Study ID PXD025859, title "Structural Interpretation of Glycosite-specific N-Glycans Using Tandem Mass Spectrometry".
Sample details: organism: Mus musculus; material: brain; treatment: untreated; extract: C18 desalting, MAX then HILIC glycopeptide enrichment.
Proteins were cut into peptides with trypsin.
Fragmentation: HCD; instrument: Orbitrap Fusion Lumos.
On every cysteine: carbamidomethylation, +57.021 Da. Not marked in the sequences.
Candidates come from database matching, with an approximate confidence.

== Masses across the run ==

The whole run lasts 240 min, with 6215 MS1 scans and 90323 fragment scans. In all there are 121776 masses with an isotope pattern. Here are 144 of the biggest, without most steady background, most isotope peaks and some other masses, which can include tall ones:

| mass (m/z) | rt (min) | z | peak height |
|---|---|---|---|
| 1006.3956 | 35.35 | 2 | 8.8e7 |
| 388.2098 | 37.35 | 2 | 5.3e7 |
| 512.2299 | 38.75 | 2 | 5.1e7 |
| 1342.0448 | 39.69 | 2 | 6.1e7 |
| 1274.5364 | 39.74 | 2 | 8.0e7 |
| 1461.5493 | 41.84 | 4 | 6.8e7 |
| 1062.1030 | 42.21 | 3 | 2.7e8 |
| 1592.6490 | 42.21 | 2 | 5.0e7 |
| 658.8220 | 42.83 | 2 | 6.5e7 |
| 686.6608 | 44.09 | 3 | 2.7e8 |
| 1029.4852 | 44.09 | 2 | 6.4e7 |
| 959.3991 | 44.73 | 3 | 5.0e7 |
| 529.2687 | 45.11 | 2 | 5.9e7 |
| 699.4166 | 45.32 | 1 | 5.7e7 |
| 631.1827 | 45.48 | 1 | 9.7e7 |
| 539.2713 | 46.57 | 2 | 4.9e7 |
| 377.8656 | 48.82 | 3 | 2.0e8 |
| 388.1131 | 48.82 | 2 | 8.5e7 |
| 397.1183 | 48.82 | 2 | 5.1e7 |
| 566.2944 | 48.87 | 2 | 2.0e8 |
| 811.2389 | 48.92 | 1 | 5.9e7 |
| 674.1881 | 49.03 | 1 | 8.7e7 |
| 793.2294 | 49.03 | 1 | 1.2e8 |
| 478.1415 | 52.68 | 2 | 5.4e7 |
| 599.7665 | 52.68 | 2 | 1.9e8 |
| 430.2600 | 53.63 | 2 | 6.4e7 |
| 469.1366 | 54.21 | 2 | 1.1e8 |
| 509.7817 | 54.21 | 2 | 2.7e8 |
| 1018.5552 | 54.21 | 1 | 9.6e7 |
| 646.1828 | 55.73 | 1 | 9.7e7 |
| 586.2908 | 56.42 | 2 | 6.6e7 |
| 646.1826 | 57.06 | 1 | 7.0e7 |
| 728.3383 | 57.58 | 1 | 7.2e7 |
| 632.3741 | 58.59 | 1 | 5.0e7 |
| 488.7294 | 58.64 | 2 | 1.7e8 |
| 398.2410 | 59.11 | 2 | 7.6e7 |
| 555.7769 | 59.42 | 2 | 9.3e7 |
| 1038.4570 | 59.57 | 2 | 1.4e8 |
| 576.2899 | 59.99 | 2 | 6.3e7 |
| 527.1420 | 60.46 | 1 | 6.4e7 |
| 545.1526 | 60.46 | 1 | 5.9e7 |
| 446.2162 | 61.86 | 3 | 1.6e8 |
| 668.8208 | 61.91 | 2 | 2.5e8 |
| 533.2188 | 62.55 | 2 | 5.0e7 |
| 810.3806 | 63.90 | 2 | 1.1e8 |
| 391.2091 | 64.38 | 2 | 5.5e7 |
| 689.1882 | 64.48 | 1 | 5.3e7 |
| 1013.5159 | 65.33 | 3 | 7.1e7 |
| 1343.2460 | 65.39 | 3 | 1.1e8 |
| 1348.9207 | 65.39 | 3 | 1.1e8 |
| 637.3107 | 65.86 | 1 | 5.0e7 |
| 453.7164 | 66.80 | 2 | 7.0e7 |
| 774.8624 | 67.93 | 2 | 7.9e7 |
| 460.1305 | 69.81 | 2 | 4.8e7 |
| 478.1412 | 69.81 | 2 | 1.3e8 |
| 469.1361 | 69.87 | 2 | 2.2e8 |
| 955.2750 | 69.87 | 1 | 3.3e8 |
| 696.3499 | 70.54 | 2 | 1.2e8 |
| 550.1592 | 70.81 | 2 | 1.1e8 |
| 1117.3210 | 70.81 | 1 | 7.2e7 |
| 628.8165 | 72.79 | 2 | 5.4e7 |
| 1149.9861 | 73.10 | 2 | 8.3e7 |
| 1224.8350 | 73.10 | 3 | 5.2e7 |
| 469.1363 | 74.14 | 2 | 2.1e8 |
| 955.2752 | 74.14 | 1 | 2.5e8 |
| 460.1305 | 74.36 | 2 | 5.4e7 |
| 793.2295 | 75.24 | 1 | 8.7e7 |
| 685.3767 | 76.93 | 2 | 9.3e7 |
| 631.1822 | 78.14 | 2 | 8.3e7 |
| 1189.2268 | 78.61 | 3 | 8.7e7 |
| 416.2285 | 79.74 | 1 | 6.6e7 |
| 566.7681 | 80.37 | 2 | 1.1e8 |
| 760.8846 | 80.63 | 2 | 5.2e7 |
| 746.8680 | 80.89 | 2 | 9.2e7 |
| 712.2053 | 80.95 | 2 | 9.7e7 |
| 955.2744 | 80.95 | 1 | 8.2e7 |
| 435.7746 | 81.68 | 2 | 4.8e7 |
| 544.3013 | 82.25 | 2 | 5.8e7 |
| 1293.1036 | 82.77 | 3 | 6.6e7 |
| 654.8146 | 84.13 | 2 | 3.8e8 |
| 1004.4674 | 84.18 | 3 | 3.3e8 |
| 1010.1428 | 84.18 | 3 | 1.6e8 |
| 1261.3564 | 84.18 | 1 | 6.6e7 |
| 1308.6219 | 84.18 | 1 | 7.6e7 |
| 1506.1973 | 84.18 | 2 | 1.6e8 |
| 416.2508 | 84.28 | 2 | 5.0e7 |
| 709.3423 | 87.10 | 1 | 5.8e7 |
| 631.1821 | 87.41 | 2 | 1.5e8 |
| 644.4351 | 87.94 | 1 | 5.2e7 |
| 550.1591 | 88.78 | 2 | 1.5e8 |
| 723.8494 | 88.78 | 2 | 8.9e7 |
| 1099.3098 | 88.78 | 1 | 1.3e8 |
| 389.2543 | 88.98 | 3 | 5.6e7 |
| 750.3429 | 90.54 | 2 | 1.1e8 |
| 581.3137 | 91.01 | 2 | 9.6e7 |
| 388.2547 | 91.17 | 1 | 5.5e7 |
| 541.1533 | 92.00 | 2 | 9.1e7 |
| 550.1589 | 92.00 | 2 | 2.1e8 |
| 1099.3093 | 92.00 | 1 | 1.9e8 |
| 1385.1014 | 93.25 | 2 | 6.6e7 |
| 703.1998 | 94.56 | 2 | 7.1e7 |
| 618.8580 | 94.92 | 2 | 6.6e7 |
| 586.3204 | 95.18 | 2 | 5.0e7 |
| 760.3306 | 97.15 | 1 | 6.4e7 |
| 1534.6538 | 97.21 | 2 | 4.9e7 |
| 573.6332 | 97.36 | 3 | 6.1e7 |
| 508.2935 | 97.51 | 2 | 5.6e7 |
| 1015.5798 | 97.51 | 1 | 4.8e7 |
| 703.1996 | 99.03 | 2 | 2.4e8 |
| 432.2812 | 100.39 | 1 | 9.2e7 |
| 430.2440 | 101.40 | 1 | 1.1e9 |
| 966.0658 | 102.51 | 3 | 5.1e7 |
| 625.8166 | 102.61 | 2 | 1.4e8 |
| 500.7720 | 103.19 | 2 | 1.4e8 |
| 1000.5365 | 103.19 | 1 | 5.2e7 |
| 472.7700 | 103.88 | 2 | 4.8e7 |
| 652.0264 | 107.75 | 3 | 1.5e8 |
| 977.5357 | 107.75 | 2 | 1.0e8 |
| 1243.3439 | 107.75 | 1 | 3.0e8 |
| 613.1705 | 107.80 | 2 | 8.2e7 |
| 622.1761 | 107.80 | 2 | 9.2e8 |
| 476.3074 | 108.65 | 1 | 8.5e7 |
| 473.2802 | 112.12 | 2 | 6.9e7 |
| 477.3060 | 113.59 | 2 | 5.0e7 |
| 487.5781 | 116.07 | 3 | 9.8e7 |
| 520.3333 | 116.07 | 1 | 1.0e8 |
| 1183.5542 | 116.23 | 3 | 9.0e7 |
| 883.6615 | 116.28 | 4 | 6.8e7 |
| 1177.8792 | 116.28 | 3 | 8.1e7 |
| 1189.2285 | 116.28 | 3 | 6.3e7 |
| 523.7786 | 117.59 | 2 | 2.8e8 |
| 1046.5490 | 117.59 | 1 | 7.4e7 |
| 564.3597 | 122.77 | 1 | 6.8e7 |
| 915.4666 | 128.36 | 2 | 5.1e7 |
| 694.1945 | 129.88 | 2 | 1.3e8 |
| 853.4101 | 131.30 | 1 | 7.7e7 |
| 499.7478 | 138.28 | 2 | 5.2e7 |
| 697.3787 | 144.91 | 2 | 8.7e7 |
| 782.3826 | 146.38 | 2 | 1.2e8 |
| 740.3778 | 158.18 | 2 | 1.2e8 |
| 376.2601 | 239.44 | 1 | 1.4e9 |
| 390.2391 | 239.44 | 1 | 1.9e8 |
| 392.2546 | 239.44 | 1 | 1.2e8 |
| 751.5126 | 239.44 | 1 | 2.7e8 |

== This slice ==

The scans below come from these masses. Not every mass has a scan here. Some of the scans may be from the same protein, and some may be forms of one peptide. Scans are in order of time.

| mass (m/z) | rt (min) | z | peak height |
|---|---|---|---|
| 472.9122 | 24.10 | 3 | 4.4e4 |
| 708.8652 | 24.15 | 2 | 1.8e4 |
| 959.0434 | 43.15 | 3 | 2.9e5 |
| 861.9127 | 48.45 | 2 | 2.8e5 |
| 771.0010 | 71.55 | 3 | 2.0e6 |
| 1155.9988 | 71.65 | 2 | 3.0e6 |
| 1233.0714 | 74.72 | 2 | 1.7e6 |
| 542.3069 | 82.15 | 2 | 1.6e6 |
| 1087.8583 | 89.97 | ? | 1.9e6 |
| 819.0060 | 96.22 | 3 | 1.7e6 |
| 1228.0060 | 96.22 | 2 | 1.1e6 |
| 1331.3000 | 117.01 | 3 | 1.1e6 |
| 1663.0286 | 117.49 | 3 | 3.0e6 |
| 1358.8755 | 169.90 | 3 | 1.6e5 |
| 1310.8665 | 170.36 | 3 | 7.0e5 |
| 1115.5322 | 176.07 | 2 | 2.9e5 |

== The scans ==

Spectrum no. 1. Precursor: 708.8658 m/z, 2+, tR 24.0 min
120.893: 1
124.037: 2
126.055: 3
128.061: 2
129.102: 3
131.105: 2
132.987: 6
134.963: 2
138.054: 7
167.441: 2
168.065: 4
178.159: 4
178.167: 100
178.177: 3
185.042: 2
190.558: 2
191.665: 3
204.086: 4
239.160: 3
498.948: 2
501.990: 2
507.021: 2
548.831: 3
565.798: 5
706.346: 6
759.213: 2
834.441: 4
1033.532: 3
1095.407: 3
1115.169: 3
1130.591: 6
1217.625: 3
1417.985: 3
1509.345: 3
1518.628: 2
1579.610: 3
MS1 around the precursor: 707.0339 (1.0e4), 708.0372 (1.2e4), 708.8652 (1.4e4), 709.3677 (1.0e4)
Explained peaks:
m/z 706.346: y7
m/z 834.441: y8
m/z 1033.532: y10
m/z 1130.591: y11
m/z 565.798: y11^2+
m/z 1217.625: y12
Proposed peptide: GAASPAQKGTSNATR, very likely, 90%

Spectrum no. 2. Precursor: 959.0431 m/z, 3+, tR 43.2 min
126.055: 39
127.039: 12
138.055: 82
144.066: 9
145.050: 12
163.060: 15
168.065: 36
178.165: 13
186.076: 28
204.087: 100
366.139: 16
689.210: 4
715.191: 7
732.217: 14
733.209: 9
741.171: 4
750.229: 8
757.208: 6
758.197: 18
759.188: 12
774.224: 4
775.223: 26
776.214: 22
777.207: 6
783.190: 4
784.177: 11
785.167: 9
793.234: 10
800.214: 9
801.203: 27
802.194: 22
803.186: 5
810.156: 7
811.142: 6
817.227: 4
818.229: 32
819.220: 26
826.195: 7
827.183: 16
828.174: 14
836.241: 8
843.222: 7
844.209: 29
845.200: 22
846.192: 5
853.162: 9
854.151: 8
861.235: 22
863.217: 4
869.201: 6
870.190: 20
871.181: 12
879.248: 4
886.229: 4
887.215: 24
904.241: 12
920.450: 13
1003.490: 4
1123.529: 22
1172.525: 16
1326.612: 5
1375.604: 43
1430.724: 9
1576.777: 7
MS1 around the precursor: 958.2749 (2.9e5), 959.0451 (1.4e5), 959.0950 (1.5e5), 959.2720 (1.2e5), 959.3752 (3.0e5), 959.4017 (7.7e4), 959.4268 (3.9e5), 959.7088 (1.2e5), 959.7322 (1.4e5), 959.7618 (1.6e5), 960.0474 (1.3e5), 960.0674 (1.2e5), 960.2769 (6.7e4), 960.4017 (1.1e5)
Explained peaks: nothing assigned
Proposed peptide: no reliable match

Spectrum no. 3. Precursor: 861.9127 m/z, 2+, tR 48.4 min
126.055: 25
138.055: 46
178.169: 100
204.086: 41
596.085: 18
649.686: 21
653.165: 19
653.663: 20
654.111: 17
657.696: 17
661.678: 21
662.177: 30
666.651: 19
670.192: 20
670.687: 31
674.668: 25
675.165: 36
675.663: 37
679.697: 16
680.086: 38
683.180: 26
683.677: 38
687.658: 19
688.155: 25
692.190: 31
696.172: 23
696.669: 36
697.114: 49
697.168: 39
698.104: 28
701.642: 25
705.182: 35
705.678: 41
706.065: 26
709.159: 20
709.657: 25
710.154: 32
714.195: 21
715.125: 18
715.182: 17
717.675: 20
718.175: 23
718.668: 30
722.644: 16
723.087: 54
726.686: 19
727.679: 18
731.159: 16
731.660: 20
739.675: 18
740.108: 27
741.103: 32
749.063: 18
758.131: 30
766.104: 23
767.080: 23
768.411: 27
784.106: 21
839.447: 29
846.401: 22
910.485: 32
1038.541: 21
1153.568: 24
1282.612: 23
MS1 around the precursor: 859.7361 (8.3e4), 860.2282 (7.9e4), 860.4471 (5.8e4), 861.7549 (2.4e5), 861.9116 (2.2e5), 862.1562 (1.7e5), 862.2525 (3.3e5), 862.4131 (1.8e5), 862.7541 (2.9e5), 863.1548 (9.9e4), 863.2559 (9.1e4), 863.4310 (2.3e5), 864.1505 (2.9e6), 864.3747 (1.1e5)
Explained peaks:
m/z 768.411: y7
m/z 839.447: y8
m/z 910.485: y9
m/z 1038.541: y10
m/z 1153.568: y11
m/z 1282.612: y12
Proposed peptide: TPNQEDQAAGHVTQAR, very likely, 85%

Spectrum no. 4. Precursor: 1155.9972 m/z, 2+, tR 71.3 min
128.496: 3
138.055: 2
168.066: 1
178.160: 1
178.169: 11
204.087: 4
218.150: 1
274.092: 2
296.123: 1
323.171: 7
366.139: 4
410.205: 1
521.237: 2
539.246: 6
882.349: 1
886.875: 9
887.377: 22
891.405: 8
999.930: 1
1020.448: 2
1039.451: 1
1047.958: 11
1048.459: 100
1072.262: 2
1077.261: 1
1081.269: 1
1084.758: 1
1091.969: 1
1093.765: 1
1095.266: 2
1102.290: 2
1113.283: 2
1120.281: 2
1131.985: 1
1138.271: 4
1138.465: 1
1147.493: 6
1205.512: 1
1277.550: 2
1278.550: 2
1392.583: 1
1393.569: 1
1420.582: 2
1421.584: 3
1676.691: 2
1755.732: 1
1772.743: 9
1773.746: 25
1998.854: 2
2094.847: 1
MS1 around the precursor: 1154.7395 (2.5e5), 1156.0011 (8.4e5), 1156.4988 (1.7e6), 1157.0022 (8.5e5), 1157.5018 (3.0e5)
Explained peaks:
m/z 218.150: y2
m/z 891.405: y9
m/z 1020.448: y10
m/z 1277.550: y13
m/z 1392.583: y14
m/z 1772.743: y18
m/z 886.875: y18^2+
m/z 1047.958: y21^2+
m/z 539.246: b5
m/z 1420.582: b14
m/z 1755.732: y18-NH3
m/z 1039.451: y21-NH3^2+
m/z 296.123: b3-H2O
m/z 521.237: b5-H2O
m/z 323.171: internal-PPQ
m/z 410.205: internal-SPPQ
m/z 1278.550: y13 13C
Proposed peptide: ESPPQPPADDGAEEPGSETSDAK, very likely, 90%

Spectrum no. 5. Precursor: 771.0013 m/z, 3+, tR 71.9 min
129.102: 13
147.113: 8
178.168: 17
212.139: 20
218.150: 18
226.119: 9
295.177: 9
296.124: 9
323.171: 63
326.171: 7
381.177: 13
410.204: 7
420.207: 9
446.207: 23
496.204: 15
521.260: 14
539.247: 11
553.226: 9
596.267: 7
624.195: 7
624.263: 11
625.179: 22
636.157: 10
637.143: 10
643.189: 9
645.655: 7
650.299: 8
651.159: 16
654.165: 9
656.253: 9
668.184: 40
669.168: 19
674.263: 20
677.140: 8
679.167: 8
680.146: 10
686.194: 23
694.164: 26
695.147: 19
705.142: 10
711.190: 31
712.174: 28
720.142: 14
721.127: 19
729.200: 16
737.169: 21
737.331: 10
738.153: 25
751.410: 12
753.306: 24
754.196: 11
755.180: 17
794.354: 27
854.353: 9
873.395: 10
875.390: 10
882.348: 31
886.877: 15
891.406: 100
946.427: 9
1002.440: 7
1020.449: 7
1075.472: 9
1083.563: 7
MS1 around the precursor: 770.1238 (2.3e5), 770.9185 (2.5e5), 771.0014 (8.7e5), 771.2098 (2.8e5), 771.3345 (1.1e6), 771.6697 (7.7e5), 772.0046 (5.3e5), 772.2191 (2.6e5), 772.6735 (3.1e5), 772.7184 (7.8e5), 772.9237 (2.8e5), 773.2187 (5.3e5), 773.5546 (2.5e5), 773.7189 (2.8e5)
The same neutral mass as scan 4, in a different charge state. Recurring here: that scan's b5, y2, y9, y10 and y18^2+.
Explained peaks:
m/z 147.113: y1
m/z 218.150: y2
m/z 420.207: y4
m/z 521.260: y5
m/z 650.299: y6
m/z 737.331: y7
m/z 794.354: y8
m/z 891.406: y9
m/z 446.207: y9^2+
m/z 1020.449: y10
m/z 886.877: y18^2+
m/z 539.247: b5
m/z 129.102: y1-H2O
m/z 873.395: y9-H2O
m/z 1002.440: y10-H2O
m/z 296.124: b3-H2O
m/z 323.171: internal-PPQ
m/z 381.177: internal-PPAD
m/z 410.204: internal-SPPQ
m/z 496.204: internal-PPADD
m/z 553.226: internal-PPADDG
Proposed peptide: ESPPQPPADDGAEEPGSETSDAK, very likely, 90%

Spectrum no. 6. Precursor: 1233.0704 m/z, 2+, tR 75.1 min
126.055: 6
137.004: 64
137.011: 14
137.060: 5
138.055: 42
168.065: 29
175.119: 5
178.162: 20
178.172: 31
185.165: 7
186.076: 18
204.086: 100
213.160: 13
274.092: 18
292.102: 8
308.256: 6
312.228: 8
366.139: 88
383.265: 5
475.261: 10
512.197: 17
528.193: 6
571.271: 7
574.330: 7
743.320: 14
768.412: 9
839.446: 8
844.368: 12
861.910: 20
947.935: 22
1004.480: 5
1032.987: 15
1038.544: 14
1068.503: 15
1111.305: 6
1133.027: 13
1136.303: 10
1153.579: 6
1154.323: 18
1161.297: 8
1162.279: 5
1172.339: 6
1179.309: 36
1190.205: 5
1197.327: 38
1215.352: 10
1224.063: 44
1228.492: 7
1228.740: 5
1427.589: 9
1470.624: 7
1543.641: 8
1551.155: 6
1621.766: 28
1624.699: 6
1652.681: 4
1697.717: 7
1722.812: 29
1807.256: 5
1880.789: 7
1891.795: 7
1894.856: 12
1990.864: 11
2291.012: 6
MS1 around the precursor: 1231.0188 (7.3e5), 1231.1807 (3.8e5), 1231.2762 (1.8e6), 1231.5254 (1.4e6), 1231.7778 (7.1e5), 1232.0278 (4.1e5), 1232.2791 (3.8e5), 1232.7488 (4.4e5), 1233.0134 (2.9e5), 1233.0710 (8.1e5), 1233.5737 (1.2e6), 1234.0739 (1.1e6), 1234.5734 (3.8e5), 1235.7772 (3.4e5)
Against scan 3, this peptide measures about 742.32 Da heavier. Recurring here: that scan's y7, y8, y10 and y11.
Explained peaks:
m/z 175.119: y1
m/z 475.261: y4
m/z 574.330: y5
m/z 768.412: y7
m/z 839.446: y8
m/z 1038.544: y10
m/z 1153.579: y11
m/z 1621.766: y15
m/z 1722.812: y16
m/z 861.910: y16^2+
m/z 1894.856: y18
m/z 947.935: y18^2+
m/z 1004.480: y19^2+
m/z 1032.987: y20^2+
m/z 1068.503: y21^2+
m/z 1133.027: y22^2+
m/z 571.271: b6
m/z 743.320: b8
m/z 844.368: b9
m/z 1427.589: b14
m/z 1697.717: b17
m/z 1891.795: b19
m/z 1990.864: b20
m/z 2291.012: b23
m/z 1224.063: precursor-H2O^2+
Proposed peptide: AEEAGIGDTPNQEDQAAGHVTQAR, near certain, 99%

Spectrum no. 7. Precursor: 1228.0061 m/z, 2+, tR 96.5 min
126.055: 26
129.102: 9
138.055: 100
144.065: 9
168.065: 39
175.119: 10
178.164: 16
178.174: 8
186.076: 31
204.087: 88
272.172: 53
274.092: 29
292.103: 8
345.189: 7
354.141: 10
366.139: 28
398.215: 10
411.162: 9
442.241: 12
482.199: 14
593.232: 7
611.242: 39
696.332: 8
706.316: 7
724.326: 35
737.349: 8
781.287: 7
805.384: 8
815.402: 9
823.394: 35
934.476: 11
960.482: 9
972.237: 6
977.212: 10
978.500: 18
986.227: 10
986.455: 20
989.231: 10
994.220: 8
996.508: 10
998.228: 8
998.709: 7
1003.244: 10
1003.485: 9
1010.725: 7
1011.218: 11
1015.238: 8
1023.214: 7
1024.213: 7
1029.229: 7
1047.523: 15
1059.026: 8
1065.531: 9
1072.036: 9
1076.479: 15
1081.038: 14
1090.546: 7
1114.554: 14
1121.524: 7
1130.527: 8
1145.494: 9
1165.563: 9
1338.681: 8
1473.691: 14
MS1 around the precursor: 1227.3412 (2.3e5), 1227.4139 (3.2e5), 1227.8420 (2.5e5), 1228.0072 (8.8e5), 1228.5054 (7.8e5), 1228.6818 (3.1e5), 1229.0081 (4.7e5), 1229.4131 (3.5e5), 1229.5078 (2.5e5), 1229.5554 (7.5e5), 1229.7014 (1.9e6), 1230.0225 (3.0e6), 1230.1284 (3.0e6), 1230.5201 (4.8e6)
Explained peaks:
m/z 175.119: y1
m/z 272.172: y2
m/z 354.141: b3
m/z 411.162: b4
m/z 482.199: b5
m/z 611.242: b6
m/z 724.326: b7
m/z 823.394: b8
m/z 986.455: b9
m/z 1114.554: b10
m/z 442.241: y4-H3PO4
m/z 781.287: y7-H3PO4
m/z 1076.479: y10-H3PO4
m/z 593.232: b6-H2O
m/z 706.316: b7-H2O
m/z 805.384: b8-H2O
m/z 696.332: a7
m/z 366.139: internal-VVS[Phospho]
Proposed peptide: TDHGAEIVYKS[Phospho]PVVS[Phospho]GDTS[Phospho]PR, very likely, 95%

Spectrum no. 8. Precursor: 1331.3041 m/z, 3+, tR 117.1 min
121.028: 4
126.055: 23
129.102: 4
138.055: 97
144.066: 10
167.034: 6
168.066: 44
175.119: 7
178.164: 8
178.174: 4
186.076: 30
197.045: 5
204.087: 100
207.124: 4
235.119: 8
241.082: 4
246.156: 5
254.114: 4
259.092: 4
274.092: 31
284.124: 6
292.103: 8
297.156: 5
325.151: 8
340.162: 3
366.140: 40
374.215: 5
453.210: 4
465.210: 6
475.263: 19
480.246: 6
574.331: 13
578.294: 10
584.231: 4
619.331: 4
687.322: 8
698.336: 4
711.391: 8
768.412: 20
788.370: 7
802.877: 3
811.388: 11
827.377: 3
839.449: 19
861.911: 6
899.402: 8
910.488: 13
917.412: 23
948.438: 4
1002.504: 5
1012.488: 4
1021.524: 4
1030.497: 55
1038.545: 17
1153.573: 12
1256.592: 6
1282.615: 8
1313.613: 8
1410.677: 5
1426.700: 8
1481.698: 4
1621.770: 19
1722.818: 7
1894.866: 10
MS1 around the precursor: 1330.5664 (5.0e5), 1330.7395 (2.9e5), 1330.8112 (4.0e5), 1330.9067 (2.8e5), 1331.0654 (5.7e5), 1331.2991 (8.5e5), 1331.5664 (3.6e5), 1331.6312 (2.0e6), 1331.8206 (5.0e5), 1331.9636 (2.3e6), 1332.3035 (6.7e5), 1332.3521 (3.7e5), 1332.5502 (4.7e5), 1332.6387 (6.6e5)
Relative to scan 6, this peptide measures about 1526.76 Da heavier. The peaks in common include that scan's y7, y8, y10, y11, y15, y16, y16^2+ and y18.
Explained peaks:
m/z 175.119: y1
m/z 246.156: y2
m/z 374.215: y3
m/z 475.263: y4
m/z 574.331: y5
m/z 711.391: y6
m/z 768.412: y7
m/z 839.449: y8
m/z 910.488: y9
m/z 1038.545: y10
m/z 1153.573: y11
m/z 1282.615: y12
m/z 1410.677: y13
m/z 1621.770: y15
m/z 811.388: y15^2+
m/z 1722.818: y16
m/z 861.911: y16^2+
m/z 1894.866: y18
m/z 1481.698: y29^2+
m/z 254.114: b3
m/z 325.151: b4
m/z 453.210: b5
m/z 687.322: b7
m/z 788.370: b8
m/z 917.412: b9
m/z 1030.497: b10
m/z 1256.592: b12
m/z 1313.613: b13
m/z 1426.700: b14
m/z 1021.524: y10-NH3
m/z 802.877: y15-NH3^2+
m/z 899.402: b9-H2O
m/z 1012.488: b10-H2O
m/z 297.156: a4
m/z 1002.504: a10
m/z 207.124: internal-PH-CO
m/z 235.119: internal-PH
m/z 241.082: internal-EE-H2O
m/z 259.092: internal-EE
m/z 284.124: internal-PEG
m/z 340.162: internal-PNQ
m/z 465.210: internal-PHTE
m/z 578.294: internal-PHTEI
m/z 584.231: internal-PNQED
Proposed peptide: [Gln->pyro-Glu]-QAAAQPHTEIPEGITAEEAGIGDTPNQEDQAAGHVTQAR, very likely, 90%

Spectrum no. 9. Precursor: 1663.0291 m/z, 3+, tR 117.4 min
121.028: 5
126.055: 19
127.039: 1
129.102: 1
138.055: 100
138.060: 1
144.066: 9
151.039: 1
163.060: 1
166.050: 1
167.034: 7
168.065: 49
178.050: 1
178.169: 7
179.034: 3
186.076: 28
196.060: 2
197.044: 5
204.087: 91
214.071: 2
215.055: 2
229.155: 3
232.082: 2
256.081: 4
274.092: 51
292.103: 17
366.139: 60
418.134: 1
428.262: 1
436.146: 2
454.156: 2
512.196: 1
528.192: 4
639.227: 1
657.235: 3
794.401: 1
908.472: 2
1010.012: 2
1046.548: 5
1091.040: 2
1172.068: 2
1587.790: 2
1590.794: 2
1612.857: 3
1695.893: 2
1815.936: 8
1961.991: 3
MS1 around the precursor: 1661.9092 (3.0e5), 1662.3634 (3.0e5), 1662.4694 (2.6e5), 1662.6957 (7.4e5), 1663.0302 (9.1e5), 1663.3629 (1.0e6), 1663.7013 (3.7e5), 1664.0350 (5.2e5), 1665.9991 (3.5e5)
Explained peaks: nothing assigned
Proposed peptide: unknown

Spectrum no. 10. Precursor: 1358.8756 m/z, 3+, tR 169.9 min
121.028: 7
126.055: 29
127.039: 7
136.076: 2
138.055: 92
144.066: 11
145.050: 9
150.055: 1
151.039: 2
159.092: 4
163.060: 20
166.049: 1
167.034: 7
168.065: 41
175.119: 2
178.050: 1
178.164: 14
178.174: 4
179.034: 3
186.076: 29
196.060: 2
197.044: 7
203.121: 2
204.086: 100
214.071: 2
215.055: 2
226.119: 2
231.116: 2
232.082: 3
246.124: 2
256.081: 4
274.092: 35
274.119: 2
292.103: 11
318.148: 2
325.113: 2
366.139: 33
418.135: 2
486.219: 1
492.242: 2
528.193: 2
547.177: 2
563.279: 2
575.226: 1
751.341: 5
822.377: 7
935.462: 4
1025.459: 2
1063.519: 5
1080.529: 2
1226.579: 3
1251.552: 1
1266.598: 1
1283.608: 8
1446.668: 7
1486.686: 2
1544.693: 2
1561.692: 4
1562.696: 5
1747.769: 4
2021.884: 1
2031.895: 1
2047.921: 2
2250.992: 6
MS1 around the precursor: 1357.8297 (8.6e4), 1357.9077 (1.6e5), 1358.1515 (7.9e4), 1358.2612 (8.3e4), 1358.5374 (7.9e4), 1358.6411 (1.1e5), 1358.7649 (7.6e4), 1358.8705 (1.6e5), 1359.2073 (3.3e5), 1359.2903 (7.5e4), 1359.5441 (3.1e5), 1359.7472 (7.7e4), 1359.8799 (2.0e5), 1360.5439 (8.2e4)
Explained peaks:
m/z 175.119: y1
m/z 246.124: y4^2+
m/z 1080.529: y10
m/z 1544.693: y13
m/z 231.116: b2
m/z 318.148: b3
m/z 486.219: b4-H2O
m/z 203.121: a2
m/z 138.055: HexNAc fragment oxonium
m/z 144.066: HexNAc fragment oxonium
m/z 168.065: HexNAc-2H2O oxonium
m/z 186.076: HexNAc-H2O oxonium
m/z 204.086: HexNAc oxonium
m/z 366.139: HexHexNAc oxonium
m/z 528.193: Hex2HexNAc oxonium
m/z 2047.921: Y0
m/z 2250.992: Y1
m/z 274.119: internal-SW
m/z 575.226: internal-SWWD
m/z 136.076: imm(Y)
m/z 159.092: imm(W)
Proposed peptide: VMSWWDYGYQIAGMANR plus an N-glycan near 2027 Da; its composition is open, very likely, 90%

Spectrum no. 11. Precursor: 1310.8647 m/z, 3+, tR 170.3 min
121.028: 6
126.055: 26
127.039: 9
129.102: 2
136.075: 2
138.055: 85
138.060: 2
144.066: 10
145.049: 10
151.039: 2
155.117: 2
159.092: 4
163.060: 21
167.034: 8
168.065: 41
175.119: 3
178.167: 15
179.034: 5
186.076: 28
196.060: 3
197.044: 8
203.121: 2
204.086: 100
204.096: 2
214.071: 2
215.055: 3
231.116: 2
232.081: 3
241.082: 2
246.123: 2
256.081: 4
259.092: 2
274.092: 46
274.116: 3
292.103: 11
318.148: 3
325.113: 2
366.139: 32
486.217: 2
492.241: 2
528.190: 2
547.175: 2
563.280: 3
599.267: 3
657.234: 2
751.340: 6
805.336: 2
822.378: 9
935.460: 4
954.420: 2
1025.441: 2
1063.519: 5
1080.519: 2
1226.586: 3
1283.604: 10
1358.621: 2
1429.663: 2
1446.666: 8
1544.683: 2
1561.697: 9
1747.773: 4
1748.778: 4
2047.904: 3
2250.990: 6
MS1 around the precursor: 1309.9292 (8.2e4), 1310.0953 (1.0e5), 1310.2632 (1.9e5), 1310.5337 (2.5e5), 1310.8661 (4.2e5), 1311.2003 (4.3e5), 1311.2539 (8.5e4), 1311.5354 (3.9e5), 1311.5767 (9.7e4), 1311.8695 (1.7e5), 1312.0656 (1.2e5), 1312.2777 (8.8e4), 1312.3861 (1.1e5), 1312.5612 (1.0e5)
Explained peaks:
m/z 175.119: y1
m/z 246.123: y4^2+
m/z 1080.519: y10
m/z 1358.621: y12
m/z 1544.683: y13
m/z 231.116: b2
m/z 318.148: b3
m/z 805.336: b6
m/z 486.217: b4-H2O
m/z 203.121: a2
m/z 138.055: HexNAc fragment oxonium
m/z 144.066: HexNAc fragment oxonium
m/z 168.065: HexNAc-2H2O oxonium
m/z 186.076: HexNAc-H2O oxonium
m/z 204.086: HexNAc oxonium
m/z 274.092: NeuAc-H2O oxonium
m/z 292.103: NeuAc oxonium
m/z 366.139: HexHexNAc oxonium
m/z 528.190: Hex2HexNAc oxonium
m/z 657.234: HexHexNAcNeuAc oxonium
m/z 2047.904: Y0
m/z 2250.990: Y1
m/z 274.116: internal-SW
m/z 136.075: imm(Y)
m/z 159.092: imm(W)
Proposed peptide: VMSWWDYGYQIAGMANR carrying about 1882 Da of N-glycan of unsettled composition, taking the precursor as the M+1 isotope peak, very likely, 90%

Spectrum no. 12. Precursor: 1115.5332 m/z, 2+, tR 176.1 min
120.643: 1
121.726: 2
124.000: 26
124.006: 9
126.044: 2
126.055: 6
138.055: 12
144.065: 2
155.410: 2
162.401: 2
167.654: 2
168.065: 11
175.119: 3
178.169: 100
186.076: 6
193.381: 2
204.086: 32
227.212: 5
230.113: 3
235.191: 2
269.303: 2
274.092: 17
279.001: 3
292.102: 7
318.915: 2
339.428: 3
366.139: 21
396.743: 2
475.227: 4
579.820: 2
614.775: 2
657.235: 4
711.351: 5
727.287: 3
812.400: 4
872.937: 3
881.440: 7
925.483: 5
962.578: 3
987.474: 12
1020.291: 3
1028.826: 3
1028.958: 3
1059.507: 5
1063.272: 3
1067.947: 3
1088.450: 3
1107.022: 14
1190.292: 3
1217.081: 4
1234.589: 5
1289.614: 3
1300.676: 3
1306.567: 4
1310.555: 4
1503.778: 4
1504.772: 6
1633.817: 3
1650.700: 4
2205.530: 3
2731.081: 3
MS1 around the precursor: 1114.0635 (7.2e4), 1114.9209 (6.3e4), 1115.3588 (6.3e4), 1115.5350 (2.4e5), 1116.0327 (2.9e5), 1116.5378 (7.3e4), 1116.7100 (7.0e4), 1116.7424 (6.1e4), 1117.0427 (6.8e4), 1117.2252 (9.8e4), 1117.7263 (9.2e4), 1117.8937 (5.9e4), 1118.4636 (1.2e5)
Explained peaks:
m/z 175.119: y1
m/z 475.227: y4
m/z 711.351: y6
m/z 812.400: y7
m/z 925.483: y8
m/z 1503.778: y13
m/z 727.287: b7
m/z 230.113: a3
m/z 1107.022: precursor-NH3^2+
m/z 1504.772: y13 13C
Proposed peptide: [Acetyl]-AGSPDQEGFFNLLTHVQGDR, very likely, 90%

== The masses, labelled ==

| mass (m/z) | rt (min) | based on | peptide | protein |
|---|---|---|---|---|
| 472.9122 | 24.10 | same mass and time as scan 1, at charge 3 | GAASPAQKGTSNATR | Mapt (or a close relative) |
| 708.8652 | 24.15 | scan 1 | GAASPAQKGTSNATR | Mapt (or a close relative) |
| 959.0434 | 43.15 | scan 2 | unknown | - |
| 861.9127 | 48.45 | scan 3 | TPNQEDQAAGHVTQAR | Mapt (or a close relative) |
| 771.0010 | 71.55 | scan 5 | ESPPQPPADDGAEEPGSETSDAK | Mapt (or a close relative) |
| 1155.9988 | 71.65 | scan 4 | ESPPQPPADDGAEEPGSETSDAK | Mapt (or a close relative) |
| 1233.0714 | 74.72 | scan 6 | AEEAGIGDTPNQEDQAAGHVTQAR | Mapt (or a close relative) |
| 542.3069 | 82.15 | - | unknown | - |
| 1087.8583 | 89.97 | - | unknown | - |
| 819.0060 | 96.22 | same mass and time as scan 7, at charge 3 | TDHGAEIVYKS[Phospho]PVVS[Phospho]GDTS[Phospho]PR | Mapt (or a close relative) |
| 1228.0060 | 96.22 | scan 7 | TDHGAEIVYKS[Phospho]PVVS[Phospho]GDTS[Phospho]PR | Mapt (or a close relative) |
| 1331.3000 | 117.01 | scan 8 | [Gln->pyro-Glu]-QAAAQPHTEIPEGITAEEAGIGDTPNQEDQAAGHVTQAR | Mapt |
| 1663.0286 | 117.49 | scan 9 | unknown | - |
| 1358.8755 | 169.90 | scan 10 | VMSWWDYGYQIAGMANR with an N-glycan of about 2027 Da, composition not settled | Stt3b |
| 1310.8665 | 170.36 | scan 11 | VMSWWDYGYQIAGMANR, glycosylated (about 1882 Da of glycan, composition uncertain), taking the precursor as the M+1 isotope peak | Stt3b |
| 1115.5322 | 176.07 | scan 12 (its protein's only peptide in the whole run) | [Acetyl]-AGSPDQEGFFNLLTHVQGDR | Pcp2 (rests on one peptide) |

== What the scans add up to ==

- Scans 1, 3, 4, 5, 6, 7 and 8: 6 peptides of Isoform Tau-A of Microtubule-associated protein tau (Mapt, P10637-2). These scans cover residues 34-56, 77-115, 145-159 and 375-395 of its 430 residues. 5 of the peptides could also come from a close relative.